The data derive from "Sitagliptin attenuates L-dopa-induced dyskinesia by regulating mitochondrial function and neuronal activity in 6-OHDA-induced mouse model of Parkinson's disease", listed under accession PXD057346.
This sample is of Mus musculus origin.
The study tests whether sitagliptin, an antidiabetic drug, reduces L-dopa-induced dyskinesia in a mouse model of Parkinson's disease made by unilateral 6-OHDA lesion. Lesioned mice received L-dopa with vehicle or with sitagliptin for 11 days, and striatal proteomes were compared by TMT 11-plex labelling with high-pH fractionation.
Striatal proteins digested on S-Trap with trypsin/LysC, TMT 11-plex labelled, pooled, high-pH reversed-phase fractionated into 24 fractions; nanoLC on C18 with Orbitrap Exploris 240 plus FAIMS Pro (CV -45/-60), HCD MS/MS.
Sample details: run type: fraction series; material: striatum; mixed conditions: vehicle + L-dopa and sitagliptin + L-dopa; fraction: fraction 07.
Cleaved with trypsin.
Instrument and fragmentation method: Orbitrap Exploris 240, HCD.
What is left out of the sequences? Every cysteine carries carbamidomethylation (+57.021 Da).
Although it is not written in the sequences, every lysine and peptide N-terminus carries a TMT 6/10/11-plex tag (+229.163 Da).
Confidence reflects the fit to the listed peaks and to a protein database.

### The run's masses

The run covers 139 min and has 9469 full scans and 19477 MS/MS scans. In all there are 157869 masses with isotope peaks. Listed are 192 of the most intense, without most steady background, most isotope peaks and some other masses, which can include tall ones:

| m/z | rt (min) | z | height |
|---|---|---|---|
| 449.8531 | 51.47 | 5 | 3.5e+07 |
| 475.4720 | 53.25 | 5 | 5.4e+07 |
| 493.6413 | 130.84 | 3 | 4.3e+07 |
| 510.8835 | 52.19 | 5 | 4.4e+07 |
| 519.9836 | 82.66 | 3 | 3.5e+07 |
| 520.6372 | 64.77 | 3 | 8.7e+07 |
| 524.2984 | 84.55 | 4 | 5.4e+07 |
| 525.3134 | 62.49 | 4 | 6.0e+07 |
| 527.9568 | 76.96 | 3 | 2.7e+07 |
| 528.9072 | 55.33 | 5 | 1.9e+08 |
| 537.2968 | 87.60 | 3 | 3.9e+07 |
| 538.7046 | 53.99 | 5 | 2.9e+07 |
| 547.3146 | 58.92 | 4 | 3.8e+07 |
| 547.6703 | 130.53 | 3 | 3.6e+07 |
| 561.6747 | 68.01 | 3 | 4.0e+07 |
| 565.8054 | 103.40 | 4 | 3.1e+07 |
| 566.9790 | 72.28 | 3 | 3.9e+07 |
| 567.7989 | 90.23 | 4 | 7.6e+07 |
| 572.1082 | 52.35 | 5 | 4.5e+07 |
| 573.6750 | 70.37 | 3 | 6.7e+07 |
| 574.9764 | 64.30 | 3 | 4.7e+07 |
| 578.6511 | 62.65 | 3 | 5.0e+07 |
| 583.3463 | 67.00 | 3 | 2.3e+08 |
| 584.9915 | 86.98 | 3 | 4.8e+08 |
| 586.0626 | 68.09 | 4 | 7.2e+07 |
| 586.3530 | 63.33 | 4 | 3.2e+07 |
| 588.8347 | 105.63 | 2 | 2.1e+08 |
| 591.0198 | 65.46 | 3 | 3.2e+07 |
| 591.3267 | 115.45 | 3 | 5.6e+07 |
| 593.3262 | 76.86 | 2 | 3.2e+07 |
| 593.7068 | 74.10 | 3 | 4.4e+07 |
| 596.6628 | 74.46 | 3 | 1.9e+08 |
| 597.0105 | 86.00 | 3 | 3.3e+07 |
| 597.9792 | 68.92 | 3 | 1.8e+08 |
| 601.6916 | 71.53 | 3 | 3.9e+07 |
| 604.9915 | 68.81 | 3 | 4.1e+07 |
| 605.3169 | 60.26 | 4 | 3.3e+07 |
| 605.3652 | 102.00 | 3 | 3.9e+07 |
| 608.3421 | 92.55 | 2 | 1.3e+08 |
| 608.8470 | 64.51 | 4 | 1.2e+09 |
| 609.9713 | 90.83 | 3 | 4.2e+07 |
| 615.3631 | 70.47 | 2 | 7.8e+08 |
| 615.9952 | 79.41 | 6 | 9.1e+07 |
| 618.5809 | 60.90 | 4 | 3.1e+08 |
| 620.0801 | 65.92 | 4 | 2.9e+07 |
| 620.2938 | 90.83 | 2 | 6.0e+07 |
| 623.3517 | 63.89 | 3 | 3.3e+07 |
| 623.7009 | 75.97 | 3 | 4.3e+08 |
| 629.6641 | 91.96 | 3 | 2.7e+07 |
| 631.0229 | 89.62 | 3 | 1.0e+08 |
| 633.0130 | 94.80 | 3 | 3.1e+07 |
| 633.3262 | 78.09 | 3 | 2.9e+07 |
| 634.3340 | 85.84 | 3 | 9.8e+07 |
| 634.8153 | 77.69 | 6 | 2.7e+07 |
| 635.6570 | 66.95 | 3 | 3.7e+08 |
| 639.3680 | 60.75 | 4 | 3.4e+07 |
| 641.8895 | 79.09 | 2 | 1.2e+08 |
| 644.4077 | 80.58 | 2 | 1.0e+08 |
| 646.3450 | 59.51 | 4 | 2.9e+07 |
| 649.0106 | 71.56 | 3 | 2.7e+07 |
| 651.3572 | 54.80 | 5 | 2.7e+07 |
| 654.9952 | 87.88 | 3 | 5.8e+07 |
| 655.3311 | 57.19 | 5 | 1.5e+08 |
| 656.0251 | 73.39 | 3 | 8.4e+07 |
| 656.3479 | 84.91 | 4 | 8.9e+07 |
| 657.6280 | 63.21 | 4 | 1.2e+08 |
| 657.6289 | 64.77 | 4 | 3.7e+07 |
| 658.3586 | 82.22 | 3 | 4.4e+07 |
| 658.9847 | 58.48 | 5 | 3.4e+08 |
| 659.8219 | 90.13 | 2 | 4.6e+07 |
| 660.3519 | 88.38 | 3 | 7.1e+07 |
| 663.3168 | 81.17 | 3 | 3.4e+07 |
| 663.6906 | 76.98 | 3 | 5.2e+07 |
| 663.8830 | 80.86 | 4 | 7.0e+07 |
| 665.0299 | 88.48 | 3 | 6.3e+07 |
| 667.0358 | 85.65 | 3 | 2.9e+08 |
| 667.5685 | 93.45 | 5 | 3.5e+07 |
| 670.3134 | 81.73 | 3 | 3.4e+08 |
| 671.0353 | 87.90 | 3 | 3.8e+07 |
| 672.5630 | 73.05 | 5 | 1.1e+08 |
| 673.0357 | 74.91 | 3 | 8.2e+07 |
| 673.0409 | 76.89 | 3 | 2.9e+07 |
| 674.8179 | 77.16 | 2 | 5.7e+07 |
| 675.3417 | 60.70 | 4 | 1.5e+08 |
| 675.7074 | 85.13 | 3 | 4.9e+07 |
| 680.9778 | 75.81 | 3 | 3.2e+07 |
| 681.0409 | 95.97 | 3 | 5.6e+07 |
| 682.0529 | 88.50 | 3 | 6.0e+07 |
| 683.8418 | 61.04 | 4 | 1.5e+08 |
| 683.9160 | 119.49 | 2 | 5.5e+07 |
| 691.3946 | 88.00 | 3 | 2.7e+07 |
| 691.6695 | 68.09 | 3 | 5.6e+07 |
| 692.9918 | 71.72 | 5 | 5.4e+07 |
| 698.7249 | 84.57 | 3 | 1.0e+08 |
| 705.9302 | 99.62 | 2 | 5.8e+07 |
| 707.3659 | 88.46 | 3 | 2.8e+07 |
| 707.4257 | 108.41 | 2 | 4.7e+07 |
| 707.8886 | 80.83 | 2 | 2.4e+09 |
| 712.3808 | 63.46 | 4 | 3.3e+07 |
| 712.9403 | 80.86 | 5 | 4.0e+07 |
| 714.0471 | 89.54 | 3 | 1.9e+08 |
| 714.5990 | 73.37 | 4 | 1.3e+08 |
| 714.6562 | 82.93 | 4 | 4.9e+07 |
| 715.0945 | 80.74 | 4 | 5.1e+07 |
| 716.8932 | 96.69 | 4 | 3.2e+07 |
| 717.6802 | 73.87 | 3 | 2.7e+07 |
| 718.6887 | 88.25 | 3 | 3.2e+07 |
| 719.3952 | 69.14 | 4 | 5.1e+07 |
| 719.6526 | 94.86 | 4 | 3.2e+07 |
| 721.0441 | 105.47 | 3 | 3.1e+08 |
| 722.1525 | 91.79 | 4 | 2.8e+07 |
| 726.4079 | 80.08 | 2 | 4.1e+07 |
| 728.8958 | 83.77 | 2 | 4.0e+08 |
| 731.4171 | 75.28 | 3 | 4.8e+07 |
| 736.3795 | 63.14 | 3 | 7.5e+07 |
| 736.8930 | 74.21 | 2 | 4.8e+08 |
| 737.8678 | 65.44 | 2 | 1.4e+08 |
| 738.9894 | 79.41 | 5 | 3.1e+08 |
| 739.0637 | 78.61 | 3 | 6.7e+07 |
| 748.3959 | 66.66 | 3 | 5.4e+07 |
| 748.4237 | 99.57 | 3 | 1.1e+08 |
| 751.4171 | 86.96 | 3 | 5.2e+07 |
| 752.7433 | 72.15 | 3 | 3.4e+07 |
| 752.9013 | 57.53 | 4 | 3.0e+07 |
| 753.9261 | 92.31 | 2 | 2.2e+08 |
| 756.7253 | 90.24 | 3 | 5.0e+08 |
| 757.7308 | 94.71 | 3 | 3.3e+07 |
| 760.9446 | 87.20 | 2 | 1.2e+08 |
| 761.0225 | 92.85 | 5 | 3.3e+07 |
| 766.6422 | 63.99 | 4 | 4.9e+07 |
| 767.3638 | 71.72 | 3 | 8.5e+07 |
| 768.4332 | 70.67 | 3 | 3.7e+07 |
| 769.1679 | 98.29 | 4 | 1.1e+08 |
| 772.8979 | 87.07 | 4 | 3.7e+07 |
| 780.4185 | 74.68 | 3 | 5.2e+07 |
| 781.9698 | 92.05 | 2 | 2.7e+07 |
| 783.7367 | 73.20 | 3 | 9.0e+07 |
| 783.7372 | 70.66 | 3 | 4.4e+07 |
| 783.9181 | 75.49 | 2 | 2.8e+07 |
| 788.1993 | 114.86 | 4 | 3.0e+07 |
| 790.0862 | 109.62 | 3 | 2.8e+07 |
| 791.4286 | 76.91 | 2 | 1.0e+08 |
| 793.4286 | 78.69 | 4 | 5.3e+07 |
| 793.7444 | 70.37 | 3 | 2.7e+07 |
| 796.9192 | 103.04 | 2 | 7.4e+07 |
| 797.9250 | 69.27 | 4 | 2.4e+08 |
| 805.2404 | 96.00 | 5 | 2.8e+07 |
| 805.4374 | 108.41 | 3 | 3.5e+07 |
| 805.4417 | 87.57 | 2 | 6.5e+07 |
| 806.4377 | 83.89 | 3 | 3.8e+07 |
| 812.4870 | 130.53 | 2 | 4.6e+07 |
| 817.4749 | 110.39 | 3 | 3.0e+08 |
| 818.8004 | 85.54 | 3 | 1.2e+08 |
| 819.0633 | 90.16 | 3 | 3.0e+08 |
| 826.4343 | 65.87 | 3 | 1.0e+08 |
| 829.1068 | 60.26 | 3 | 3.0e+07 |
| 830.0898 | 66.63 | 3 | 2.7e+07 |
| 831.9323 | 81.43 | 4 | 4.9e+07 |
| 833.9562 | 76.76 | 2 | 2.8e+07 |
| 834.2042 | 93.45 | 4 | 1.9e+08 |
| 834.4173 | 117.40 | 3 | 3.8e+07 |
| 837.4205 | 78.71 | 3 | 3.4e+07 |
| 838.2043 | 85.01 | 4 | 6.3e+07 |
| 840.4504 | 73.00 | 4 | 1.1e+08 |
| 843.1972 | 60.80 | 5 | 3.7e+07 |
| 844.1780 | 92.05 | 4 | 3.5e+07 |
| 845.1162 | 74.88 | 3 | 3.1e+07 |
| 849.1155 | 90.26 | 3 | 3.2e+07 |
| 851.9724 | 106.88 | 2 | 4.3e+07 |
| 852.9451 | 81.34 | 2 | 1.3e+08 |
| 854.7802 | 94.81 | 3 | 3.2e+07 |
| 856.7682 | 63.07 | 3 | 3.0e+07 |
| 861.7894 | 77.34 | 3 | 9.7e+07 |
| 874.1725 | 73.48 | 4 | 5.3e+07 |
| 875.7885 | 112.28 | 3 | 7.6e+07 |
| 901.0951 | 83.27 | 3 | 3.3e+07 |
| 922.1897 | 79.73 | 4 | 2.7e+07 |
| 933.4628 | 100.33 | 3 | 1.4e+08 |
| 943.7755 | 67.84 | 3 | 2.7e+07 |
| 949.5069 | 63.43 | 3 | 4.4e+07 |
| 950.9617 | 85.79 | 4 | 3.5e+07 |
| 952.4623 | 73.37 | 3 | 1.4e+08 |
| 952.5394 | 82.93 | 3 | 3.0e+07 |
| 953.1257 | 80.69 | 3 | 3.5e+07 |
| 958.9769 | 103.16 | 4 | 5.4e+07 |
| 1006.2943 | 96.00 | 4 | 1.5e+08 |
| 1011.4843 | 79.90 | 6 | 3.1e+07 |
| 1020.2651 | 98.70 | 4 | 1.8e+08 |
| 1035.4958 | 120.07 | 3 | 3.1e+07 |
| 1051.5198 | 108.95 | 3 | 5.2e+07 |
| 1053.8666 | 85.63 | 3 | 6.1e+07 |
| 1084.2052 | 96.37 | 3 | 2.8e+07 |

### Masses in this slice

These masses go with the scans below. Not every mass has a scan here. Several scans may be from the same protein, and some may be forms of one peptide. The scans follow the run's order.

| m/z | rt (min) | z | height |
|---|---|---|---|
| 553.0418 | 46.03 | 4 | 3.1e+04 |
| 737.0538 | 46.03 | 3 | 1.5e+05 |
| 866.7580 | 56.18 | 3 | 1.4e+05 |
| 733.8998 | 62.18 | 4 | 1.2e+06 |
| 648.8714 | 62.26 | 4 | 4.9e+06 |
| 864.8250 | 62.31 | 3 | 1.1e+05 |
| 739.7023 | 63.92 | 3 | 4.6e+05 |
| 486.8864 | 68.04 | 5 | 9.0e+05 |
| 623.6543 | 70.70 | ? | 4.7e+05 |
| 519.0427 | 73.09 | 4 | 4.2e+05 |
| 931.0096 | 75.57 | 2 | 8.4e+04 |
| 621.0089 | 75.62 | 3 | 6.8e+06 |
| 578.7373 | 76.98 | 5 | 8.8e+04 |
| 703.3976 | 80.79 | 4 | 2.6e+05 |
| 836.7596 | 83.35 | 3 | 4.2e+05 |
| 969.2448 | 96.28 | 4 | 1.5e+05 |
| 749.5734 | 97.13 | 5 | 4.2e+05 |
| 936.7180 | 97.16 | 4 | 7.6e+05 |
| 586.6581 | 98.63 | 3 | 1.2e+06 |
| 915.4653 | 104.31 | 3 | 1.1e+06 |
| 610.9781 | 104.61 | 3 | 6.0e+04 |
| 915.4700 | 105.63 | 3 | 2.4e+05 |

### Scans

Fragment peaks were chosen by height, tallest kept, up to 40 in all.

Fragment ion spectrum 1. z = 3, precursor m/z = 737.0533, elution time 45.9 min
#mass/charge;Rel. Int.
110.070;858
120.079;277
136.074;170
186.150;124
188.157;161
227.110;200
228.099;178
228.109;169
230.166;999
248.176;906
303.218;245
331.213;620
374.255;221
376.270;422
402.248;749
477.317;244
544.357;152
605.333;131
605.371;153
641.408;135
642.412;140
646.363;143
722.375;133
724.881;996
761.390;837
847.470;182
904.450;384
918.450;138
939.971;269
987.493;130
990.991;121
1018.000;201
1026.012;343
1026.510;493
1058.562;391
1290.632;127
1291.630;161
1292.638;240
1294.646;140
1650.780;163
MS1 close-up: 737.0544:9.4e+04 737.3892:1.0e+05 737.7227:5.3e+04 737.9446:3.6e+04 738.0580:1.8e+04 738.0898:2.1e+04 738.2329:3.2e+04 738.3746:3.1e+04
Proposed sequence: TAPFDSRFPNQNQTK [99%]
Source protein: Cytochrome c oxidase subunit 6B1 (Cox6b1, P56391)
Ion assignments: 376.270 y1, 477.317 y2, 605.371 y3, 847.470 y5, 1058.562 y7, 724.881 y10^2+, 904.450 y13^2+, 939.971 y14^2+, 331.213 b1, 402.248 b2, 646.363 b4, 761.390 b5, 987.493 b7-17, 303.218 a1, 374.255 a2, 120.079 imm. F, 230.166 cleaved tag

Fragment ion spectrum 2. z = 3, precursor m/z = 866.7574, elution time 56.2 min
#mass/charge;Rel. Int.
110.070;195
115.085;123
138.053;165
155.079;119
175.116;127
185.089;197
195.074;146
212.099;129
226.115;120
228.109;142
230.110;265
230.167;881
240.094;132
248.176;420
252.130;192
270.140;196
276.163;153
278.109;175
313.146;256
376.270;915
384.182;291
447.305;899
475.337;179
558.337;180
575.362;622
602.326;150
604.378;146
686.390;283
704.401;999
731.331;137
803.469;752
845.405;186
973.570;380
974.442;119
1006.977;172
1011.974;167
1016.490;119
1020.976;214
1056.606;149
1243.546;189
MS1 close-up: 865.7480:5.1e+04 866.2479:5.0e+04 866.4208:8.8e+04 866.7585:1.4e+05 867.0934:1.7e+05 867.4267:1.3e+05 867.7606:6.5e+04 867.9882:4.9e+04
Proposed sequence: no reliable match

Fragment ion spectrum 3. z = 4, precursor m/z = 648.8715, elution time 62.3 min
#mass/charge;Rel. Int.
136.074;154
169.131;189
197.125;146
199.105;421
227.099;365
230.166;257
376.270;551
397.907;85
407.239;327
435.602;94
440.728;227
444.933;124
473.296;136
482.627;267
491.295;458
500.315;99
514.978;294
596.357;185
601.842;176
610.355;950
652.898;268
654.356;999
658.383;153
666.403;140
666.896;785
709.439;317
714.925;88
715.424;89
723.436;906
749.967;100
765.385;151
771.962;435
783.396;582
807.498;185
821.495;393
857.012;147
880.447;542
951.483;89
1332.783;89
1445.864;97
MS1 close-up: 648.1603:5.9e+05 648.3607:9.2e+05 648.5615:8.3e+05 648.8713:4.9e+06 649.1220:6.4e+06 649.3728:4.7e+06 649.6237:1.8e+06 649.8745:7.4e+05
Proposed sequence: KFAREEIIPVAPEYDK [99%]
Source protein: Medium-chain specific acyl-CoA dehydrogenase, mitochondrial (Acadm, P45952)
Ion assignments: 376.270 y1, 491.295 y2, 654.356 y3, 783.396 y4, 880.447 y5, 440.728 y5^2+, 951.483 y6, 610.355 b6^2+, 407.239 b6^3+, 1332.783 b7, 666.896 b7^2+, 444.933 b7^3+, 1445.864 b8, 723.436 b8^2+, 482.627 b8^3+, 771.962 b9^2+, 514.978 b9^3+, 821.495 b10^2+, 857.012 b11^2+, 765.385 y4-18, 601.842 b6-17^2+, 658.383 b7-17^2+, 714.925 b8-17^2+, 169.131 internal PV-28, 197.125 internal PV, 199.105 internal PE-28, 227.099 internal PE, 136.074 imm. Y, 230.166 cleaved tag, 715.424 b8-17^2+ isotope

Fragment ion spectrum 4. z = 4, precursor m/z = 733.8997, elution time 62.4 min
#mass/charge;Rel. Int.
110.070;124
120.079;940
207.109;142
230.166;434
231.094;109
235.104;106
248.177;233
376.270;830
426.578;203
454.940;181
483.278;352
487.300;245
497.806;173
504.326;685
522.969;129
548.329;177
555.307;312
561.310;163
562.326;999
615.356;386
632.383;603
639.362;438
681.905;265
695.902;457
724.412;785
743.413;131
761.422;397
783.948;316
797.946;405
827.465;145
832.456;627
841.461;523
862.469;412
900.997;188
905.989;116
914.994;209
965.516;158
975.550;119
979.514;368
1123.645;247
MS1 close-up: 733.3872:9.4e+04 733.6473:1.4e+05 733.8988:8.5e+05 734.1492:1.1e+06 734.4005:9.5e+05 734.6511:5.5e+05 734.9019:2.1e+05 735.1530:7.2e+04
Proposed sequence: AAHKQEPGLGFSFELTEQQK [99%]
Source protein: Medium-chain specific acyl-CoA dehydrogenase, mitochondrial (Acadm, P45952)
Ion assignments: 376.270 y1, 504.326 y2, 632.383 y3, 761.422 y4, 862.469 y5, 975.550 y6, 497.806 b5^2+, 1123.645 b6, 562.326 b6^2+, 639.362 b8^2+, 426.578 b8^3+, 695.902 b9^2+, 724.412 b10^2+, 483.278 b10^3+, 797.946 b11^2+, 841.461 b12^2+, 561.310 b12^3+, 914.994 b13^2+, 979.514 b14^2+, 487.300 y2-17, 615.356 y3-17, 743.413 y4-18, 832.456 b12-18^2+, 905.989 b13-18^2+, 207.109 internal FS-28, 231.094 internal TE, 235.104 internal FS, 110.070 imm. H, 120.079 imm. F, 230.166 cleaved tag

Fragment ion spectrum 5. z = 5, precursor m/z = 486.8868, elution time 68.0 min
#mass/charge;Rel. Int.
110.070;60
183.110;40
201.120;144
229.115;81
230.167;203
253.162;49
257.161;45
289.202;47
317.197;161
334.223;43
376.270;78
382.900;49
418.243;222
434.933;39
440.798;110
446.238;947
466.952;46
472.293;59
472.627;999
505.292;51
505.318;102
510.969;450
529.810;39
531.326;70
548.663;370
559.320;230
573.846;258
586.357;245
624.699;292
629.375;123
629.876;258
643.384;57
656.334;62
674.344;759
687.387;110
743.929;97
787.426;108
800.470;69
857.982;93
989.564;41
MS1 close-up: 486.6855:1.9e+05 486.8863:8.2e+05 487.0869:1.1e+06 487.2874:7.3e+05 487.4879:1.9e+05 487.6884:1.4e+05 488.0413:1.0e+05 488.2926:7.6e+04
Proposed sequence: SEIDLLDIRHEFKK [99%]
Source protein: Annexin A3 (Anxa3, O35639)
Ion assignments: 376.270 y1, 440.798 y3^2+, 505.318 y4^2+, 573.846 y5^2+, 382.900 y5^3+, 434.933 y6^3+, 472.627 y7^3+, 510.969 y8^3+, 548.663 y9^3+, 586.357 y10^3+, 624.699 y11^3+, 317.197 b1, 446.238 b2, 559.320 b3, 674.344 b4, 787.426 b5, 643.384 y6-17^2+, 656.334 b4-18, 289.202 a1, 418.243 a2, 531.326 a3, 201.120 internal ID-28, 229.115 internal ID, 110.070 imm. H, 230.167 cleaved tag

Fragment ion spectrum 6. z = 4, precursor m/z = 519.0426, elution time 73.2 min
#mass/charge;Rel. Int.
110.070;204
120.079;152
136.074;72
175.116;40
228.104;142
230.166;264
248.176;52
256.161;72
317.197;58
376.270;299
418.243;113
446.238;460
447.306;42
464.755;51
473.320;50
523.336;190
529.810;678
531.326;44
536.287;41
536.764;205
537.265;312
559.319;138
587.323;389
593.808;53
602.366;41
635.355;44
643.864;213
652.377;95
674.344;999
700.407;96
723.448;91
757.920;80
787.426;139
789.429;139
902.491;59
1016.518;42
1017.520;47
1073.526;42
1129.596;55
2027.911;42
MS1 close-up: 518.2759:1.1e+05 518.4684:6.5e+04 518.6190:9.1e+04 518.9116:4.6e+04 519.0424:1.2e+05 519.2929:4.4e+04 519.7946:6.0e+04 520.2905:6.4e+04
Compared with scan 5, the neutral mass is about 357.26 Da lighter. Shared peaks include scan 5's b1, b2, b3, b4, b5 and y1.
Proposed sequence: SEIDLLDIRHEFK [99%]
Source protein: Annexin A3 (Anxa3, O35639)
Ion assignments: 376.270 y1, 523.336 y2, 652.377 y3, 789.429 y4, 529.810 y6^2+, 587.323 y7^2+, 643.864 y8^2+, 700.407 y9^2+, 757.920 y10^2+, 317.197 b1, 446.238 b2, 559.319 b3, 674.344 b4, 787.426 b5, 635.355 y3-17, 464.755 y5-17^2+, 418.243 a2, 531.326 a3, 536.287 internal IRHE, 110.070 imm. H, 120.079 imm. F, 230.166 cleaved tag

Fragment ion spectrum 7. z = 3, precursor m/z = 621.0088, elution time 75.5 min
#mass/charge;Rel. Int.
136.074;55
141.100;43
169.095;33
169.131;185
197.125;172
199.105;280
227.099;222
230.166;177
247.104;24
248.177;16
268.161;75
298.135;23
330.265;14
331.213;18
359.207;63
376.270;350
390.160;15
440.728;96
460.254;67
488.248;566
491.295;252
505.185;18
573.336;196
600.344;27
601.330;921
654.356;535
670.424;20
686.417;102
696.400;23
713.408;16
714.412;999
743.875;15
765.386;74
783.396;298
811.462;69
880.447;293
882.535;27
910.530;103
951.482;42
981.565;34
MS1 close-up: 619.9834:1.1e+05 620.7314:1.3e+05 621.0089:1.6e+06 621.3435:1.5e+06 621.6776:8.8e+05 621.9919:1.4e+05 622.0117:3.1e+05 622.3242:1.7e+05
Compared with scan 3, this peptide measures about 731.45 Da lighter. Recurring here: scan 3's y1, y2, y3, y4, y5, y5^2+ and y6. Shifted by that mass: that scan's b7 to 601.330 (b3 here), b8 to 714.412 (b4 here).
Proposed sequence: EEIIPVAPEYDK [99%]
Source protein: Medium-chain specific acyl-CoA dehydrogenase, mitochondrial (Acadm, P45952)
Ion assignments: 376.270 y1, 491.295 y2, 654.356 y3, 783.396 y4, 880.447 y5, 440.728 y5^2+, 951.482 y6, 359.207 b1, 488.248 b2, 601.330 b3, 714.412 b4, 811.462 b5, 910.530 b6, 981.565 b7, 765.386 y4-18, 696.400 b4-18, 331.213 a1, 460.254 a2, 573.336 a3, 686.417 a4, 882.535 a6, 141.100 internal AP-28, 169.095 internal AP, 169.131 internal PV-28, 197.125 internal PV, 199.105 internal PE-28, 227.099 internal PE, 268.161 internal PVA, 298.135 internal APE, 390.160 internal PEY, 505.185 internal PEYD, 136.074 imm. Y, 230.166 cleaved tag

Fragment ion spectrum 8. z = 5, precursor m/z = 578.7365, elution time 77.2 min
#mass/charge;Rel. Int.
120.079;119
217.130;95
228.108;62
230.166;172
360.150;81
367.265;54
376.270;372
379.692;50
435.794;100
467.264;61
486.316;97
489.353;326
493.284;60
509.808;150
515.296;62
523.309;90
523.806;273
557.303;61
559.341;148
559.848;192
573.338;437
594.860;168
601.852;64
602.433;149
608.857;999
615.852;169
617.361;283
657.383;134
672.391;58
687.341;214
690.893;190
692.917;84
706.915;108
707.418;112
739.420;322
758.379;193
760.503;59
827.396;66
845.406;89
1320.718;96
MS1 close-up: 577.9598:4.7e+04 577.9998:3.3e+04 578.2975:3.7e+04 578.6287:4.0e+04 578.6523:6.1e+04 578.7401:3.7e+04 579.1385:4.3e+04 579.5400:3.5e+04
Proposed sequence: VAFRETIVAPVPFDFTHKK [99%]
Source protein: Elongation factor G, mitochondrial (Gfm1, Q8K0D5)
Ion assignments: 376.270 y1, 367.265 y2^2+, 435.794 y3^2+, 486.316 y4^2+, 559.848 y5^2+, 617.361 y6^2+, 690.893 y7^2+, 739.420 y8^2+, 493.284 y8^3+, 467.264 b6^2+, 523.806 b7^2+, 573.338 b8^2+, 608.857 b9^2+, 657.383 b10^2+, 706.915 b11^2+, 515.296 b7-17^2+, 360.150 internal PFD, 120.079 imm. F, 230.166 cleaved tag, 707.418 b11^2+ isotope

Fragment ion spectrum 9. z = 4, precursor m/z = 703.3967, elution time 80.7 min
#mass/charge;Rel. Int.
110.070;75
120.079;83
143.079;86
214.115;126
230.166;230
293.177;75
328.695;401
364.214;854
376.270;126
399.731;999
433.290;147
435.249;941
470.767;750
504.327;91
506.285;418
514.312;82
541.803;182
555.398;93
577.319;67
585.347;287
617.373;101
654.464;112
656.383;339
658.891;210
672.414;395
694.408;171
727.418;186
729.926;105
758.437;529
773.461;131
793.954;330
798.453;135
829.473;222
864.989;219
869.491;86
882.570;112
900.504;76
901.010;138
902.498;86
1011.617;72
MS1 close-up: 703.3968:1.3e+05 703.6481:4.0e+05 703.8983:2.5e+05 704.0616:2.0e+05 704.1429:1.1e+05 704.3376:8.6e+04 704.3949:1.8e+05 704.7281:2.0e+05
Proposed sequence: AAAAAAAAAAAAAAAGAAGKETPAAGK [99%]
Source protein: Solute carrier family 12 member 2 (Slc12a2, P55012)
Ion assignments: 376.270 y1, 433.290 y2, 504.327 y3, 672.414 y5, 773.461 y6, 902.498 y7, 658.891 y9^2+, 694.408 y10^2+, 729.926 y11^2+, 758.437 y12^2+, 793.954 y13^2+, 829.473 y14^2+, 864.989 y15^2+, 900.504 y16^2+, 514.312 b4, 585.347 b5, 656.383 b6, 727.418 b7, 798.453 b8, 869.491 b9, 214.115 internal AAA, 230.166 cleaved tag, 901.010 y16^2+ isotope

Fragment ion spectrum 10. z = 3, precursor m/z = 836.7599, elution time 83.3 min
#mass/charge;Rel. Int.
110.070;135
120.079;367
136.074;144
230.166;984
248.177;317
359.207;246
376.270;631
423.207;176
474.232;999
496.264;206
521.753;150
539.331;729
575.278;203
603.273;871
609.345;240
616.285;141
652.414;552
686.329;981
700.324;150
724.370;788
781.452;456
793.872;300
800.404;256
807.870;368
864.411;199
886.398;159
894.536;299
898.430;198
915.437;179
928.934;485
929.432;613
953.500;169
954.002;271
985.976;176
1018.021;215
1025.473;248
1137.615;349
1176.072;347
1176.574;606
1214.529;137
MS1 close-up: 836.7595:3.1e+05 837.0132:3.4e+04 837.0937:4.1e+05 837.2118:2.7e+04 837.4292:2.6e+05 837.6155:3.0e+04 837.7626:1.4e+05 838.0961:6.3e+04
Proposed sequence: EDEPWRITDNELELYK [99%]
Source protein: Solute carrier family 12 member 2 (Slc12a2, P55012)
Ion assignments: 376.270 y1, 539.331 y2, 652.414 y3, 781.452 y4, 894.536 y5, 1137.615 y7, 953.500 y13^2+, 1018.021 y14^2+, 359.207 b1, 474.232 b2, 603.273 b3, 700.324 b4, 886.398 b5, 521.753 b6^2+, 686.329 b9^2+, 807.870 b11^2+, 864.411 b12^2+, 928.934 b13^2+, 1025.473 b6-17, 575.278 a3, 136.074 imm. Y, 230.166 cleaved tag, 929.432 b13^2+ isotope, 954.002 y13^2+ isotope

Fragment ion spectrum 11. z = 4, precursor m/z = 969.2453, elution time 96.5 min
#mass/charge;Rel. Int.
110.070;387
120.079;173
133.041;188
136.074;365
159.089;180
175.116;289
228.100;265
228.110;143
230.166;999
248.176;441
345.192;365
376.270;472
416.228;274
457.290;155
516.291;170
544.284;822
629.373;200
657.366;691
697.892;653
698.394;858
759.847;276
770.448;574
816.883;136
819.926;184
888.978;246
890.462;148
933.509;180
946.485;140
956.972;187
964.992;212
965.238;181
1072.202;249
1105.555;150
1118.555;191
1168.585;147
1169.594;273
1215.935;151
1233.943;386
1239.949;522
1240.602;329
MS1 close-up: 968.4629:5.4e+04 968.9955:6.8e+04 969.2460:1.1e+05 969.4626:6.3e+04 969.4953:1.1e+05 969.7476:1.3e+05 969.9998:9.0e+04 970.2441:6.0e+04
Proposed sequence: DAQILYNAGENKWGTDEDKFTEVLCLR as its M+1 isotope [45%]; alternatively DAQILYNAGEN[Deamidated]KWGTDEDKFTEVLCLR [20%]; alternatively DAQILYN[Deamidated]AGENKWGTDEDKFTEVLCLR [15%]
Source protein: Annexin A3 (Anxa3, O35639)
Ion assignments (best match): 175.116 y1, 890.462 y7, 697.892 y9^2+, 819.926 y11^2+, 345.192 b1, 416.228 b2, 544.284 b3, 657.366 b4, 770.448 b5, 933.509 b6, 516.291 a3, 629.373 a4, 120.079 imm. F, 133.041 imm. C(cam), 136.074 imm. Y, 159.089 imm. W, 230.166 cleaved tag, 698.394 y9^2+ isotope

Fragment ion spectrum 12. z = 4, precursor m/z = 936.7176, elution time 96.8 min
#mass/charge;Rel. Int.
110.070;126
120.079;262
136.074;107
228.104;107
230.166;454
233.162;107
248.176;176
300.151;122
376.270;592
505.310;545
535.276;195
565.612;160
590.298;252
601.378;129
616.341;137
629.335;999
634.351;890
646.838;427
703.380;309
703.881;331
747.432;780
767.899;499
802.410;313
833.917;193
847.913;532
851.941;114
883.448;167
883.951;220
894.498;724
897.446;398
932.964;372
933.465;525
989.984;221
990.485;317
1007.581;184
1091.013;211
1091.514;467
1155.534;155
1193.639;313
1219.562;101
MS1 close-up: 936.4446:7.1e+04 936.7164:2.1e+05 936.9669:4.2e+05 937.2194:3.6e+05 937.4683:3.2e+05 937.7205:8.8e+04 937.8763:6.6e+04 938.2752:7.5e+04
Proposed sequence: AAAADHRQELIECVANSDEQLGELFLEEK [99%]
Source protein: Elongation factor G, mitochondrial (Gfm1, Q8K0D5)
Ion assignments: 376.270 y1, 505.310 y2, 634.351 y3, 747.432 y4, 894.498 y5, 1007.581 y6, 1193.639 y8, 883.448 y13^2+, 629.335 b5, 590.298 b9^2+, 646.838 b10^2+, 703.380 b11^2+, 767.899 b12^2+, 847.913 b13^2+, 565.612 b13^3+, 897.446 b14^2+, 932.964 b15^2+, 989.984 b16^2+, 1091.013 b18^2+, 1155.534 b19^2+, 1219.562 b20^2+, 616.341 y3-18, 300.151 internal LGE, 110.070 imm. H, 120.079 imm. F, 230.166 cleaved tag, 703.881 b11^2+ isotope, 883.951 y13^2+ isotope, 933.465 b15^2+ isotope, 990.485 b16^2+ isotope, 1091.514 b18^2+ isotope

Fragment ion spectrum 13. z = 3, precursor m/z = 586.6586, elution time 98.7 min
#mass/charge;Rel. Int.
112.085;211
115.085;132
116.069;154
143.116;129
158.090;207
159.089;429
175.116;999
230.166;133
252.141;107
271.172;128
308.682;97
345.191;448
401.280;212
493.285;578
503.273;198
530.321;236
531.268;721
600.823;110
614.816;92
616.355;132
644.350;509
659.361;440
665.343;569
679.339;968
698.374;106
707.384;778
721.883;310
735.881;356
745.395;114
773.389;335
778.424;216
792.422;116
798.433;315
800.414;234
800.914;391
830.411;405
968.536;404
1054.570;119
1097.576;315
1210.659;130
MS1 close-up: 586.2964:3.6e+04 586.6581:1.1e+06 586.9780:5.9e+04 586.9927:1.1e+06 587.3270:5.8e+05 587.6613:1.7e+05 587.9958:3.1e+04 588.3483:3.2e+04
Proposed sequence: DWLEGLREELLR [90%]
Source protein: Synaptojanin-2 (Synj2, Q9D2G5)
Ion assignments: 175.116 y1, 401.280 y3, 530.321 y4, 659.361 y5, 493.285 y8^2+, 707.384 y11^2+, 345.191 b1, 531.268 b2, 644.350 b3, 773.389 b4, 830.411 b5, 614.816 b8^2+, 679.339 b9^2+, 735.881 b10^2+, 792.422 b11^2+, 158.090 y1-17, 271.172 y2-17, 798.433 y6-17, 968.536 y8-17, 1097.576 y9-17, 1210.659 y10-17, 698.374 y11-18^2+, 503.273 a2, 616.355 a3, 745.395 a4, 112.085 imm. R-17, 159.089 imm. W, 230.166 cleaved tag

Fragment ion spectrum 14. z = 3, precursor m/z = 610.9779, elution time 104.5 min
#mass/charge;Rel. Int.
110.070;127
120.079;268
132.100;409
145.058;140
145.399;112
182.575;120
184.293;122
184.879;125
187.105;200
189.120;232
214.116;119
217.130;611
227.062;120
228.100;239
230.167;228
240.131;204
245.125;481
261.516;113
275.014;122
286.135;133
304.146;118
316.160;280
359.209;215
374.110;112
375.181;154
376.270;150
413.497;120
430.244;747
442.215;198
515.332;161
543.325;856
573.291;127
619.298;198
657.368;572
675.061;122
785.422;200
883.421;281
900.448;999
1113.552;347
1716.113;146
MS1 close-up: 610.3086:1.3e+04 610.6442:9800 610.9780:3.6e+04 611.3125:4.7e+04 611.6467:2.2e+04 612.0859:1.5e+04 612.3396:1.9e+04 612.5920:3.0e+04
Proposed sequence: EALNQDVNVPFAN[Deamidated]GI [99%]
Source protein: Volume-regulated anion channel subunit LRRC8D (Lrrc8d, Q8BGR2)
Ion assignments: 132.100 y1, 189.120 y2, 304.146 y3, 375.181 y4, 619.298 y6, 359.209 b1, 430.244 b2, 543.325 b3, 657.368 b4, 785.422 b5, 900.448 b6, 1113.552 b8, 286.135 y3-18, 883.421 b6-17, 515.332 a3, 214.116 internal VN, 217.130 internal PF-28, 245.125 internal PF, 316.160 internal PFA, 120.079 imm. F, 230.167 cleaved tag

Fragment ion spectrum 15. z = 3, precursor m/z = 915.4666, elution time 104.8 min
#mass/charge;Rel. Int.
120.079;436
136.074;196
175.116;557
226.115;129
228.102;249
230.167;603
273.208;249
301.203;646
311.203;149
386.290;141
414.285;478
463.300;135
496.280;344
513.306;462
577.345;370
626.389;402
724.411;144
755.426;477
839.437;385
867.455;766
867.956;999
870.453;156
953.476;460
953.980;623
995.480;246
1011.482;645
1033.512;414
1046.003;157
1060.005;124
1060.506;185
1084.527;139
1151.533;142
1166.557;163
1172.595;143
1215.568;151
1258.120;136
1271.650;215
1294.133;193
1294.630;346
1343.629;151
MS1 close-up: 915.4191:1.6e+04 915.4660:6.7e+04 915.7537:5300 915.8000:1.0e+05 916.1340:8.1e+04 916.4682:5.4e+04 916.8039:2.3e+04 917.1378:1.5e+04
Proposed sequence: AIYFDGDFGQIVRYDEIPAGLR [99%]
Source protein: Elongation factor G, mitochondrial (Gfm1, Q8K0D5)
Ion assignments: 175.116 y1, 513.306 y5, 626.389 y6, 755.426 y7, 870.453 y8, 1033.512 y9, 867.455 y15^2+, 953.476 y17^2+, 1084.527 y19^2+, 301.203 b1, 414.285 b2, 577.345 b3, 724.411 b4, 839.437 b5, 1011.482 b7, 1215.568 b9, 1343.629 b10, 995.480 b15^2+, 1060.005 b16^2+, 496.280 y5-17, 1172.595 y10-17, 1271.650 y11-17, 273.208 a1, 386.290 a2, 226.115 internal PAG, 120.079 imm. F, 136.074 imm. Y, 230.167 cleaved tag, 867.956 y15^2+ isotope, 953.980 y17^2+ isotope, 1060.506 b16^2+ isotope

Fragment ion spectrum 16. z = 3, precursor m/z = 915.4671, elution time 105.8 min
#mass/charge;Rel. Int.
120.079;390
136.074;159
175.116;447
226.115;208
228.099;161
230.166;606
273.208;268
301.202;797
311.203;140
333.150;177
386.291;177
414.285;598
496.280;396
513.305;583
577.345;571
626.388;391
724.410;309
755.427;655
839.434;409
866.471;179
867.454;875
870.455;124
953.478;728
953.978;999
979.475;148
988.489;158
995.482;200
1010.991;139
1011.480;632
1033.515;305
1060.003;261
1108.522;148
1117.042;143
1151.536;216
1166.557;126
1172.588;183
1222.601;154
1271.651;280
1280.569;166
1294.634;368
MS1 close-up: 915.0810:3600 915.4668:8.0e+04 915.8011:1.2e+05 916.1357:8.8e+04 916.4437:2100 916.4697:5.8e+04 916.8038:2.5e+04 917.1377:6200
Same precursor as scan 15. Recurring here: that scan's y1, y5, y6, y7, y8, y9, y15^2+ and y17^2+.
Proposed sequence: AIYFDGDFGQIVRYDEIPAGLR [99%]
Source protein: Elongation factor G, mitochondrial (Gfm1, Q8K0D5)
Ion assignments: 175.116 y1, 513.305 y5, 626.388 y6, 755.427 y7, 870.455 y8, 1033.515 y9, 867.454 y15^2+, 953.478 y17^2+, 1010.991 y18^2+, 1222.601 y21^2+, 301.202 b1, 414.285 b2, 577.345 b3, 724.410 b4, 839.434 b5, 1011.480 b7, 995.482 b15^2+, 1060.003 b16^2+, 496.280 y5-17, 1172.588 y10-17, 1271.651 y11-17, 273.208 a1, 386.291 a2, 226.115 internal PAG, 333.150 internal FGQ, 120.079 imm. F, 136.074 imm. Y, 230.166 cleaved tag, 953.978 y17^2+ isotope

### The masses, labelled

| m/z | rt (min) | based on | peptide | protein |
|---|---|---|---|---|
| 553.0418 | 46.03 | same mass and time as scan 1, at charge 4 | TAPFDSRFPNQNQTK | Cox6b1 |
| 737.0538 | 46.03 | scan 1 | TAPFDSRFPNQNQTK | Cox6b1 |
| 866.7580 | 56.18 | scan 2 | unknown | - |
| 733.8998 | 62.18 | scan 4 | AAHKQEPGLGFSFELTEQQK | Acadm |
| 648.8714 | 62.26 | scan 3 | KFAREEIIPVAPEYDK | Acadm |
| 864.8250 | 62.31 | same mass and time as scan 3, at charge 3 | KFAREEIIPVAPEYDK | Acadm |
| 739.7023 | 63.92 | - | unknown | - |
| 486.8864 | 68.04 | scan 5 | SEIDLLDIRHEFKK | Anxa3 |
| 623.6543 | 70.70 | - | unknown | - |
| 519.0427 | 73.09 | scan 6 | SEIDLLDIRHEFK | Anxa3 |
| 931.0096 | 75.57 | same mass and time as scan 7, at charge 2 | EEIIPVAPEYDK | Acadm |
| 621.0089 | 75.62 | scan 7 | EEIIPVAPEYDK | Acadm |
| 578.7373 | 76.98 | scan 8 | VAFRETIVAPVPFDFTHKK | Gfm1 |
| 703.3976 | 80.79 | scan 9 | AAAAAAAAAAAAAAAGAAGKETPAAGK | Slc12a2 |
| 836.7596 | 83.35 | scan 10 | EDEPWRITDNELELYK | Slc12a2 |
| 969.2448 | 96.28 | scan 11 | DAQILYNAGENKWGTDEDKFTEVLCLR as its M+1 isotope (modification uncertain) | Anxa3 |
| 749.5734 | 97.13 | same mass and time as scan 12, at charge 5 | AAAADHRQELIECVANSDEQLGELFLEEK | Gfm1 |
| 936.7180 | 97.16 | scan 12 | AAAADHRQELIECVANSDEQLGELFLEEK | Gfm1 |
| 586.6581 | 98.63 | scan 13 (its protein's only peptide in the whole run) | DWLEGLREELLR | Synj2 (rests on one peptide) |
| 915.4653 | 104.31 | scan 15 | AIYFDGDFGQIVRYDEIPAGLR | Gfm1 |
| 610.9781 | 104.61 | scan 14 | EALNQDVNVPFAN[Deamidated]GI | Lrrc8d |
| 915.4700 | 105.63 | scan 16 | AIYFDGDFGQIVRYDEIPAGLR | Gfm1 |

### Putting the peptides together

- Scans 3, 4 and 7: 3 peptides of Medium-chain specific acyl-CoA dehydrogenase, mitochondrial (Acadm, P45952). These scans cover residues 27-46 and 54-69 of its 421 residues.
- Scans 5, 6 and 11: 3 peptides of Annexin A3 (Anxa3, O35639). These scans cover residues 178-204 and 280-293 of its 323 residues.
- Scans 8, 12, 15 and 16: 3 peptides of Elongation factor G, mitochondrial (Gfm1, Q8K0D5). These scans cover residues 223-273 and 523-541 of its 751 residues.
- Scans 9 and 10: 2 peptides of Solute carrier family 12 member 2 (Slc12a2, P55012). These scans cover residues 90-116 and 1121-1136 of its 1205 residues.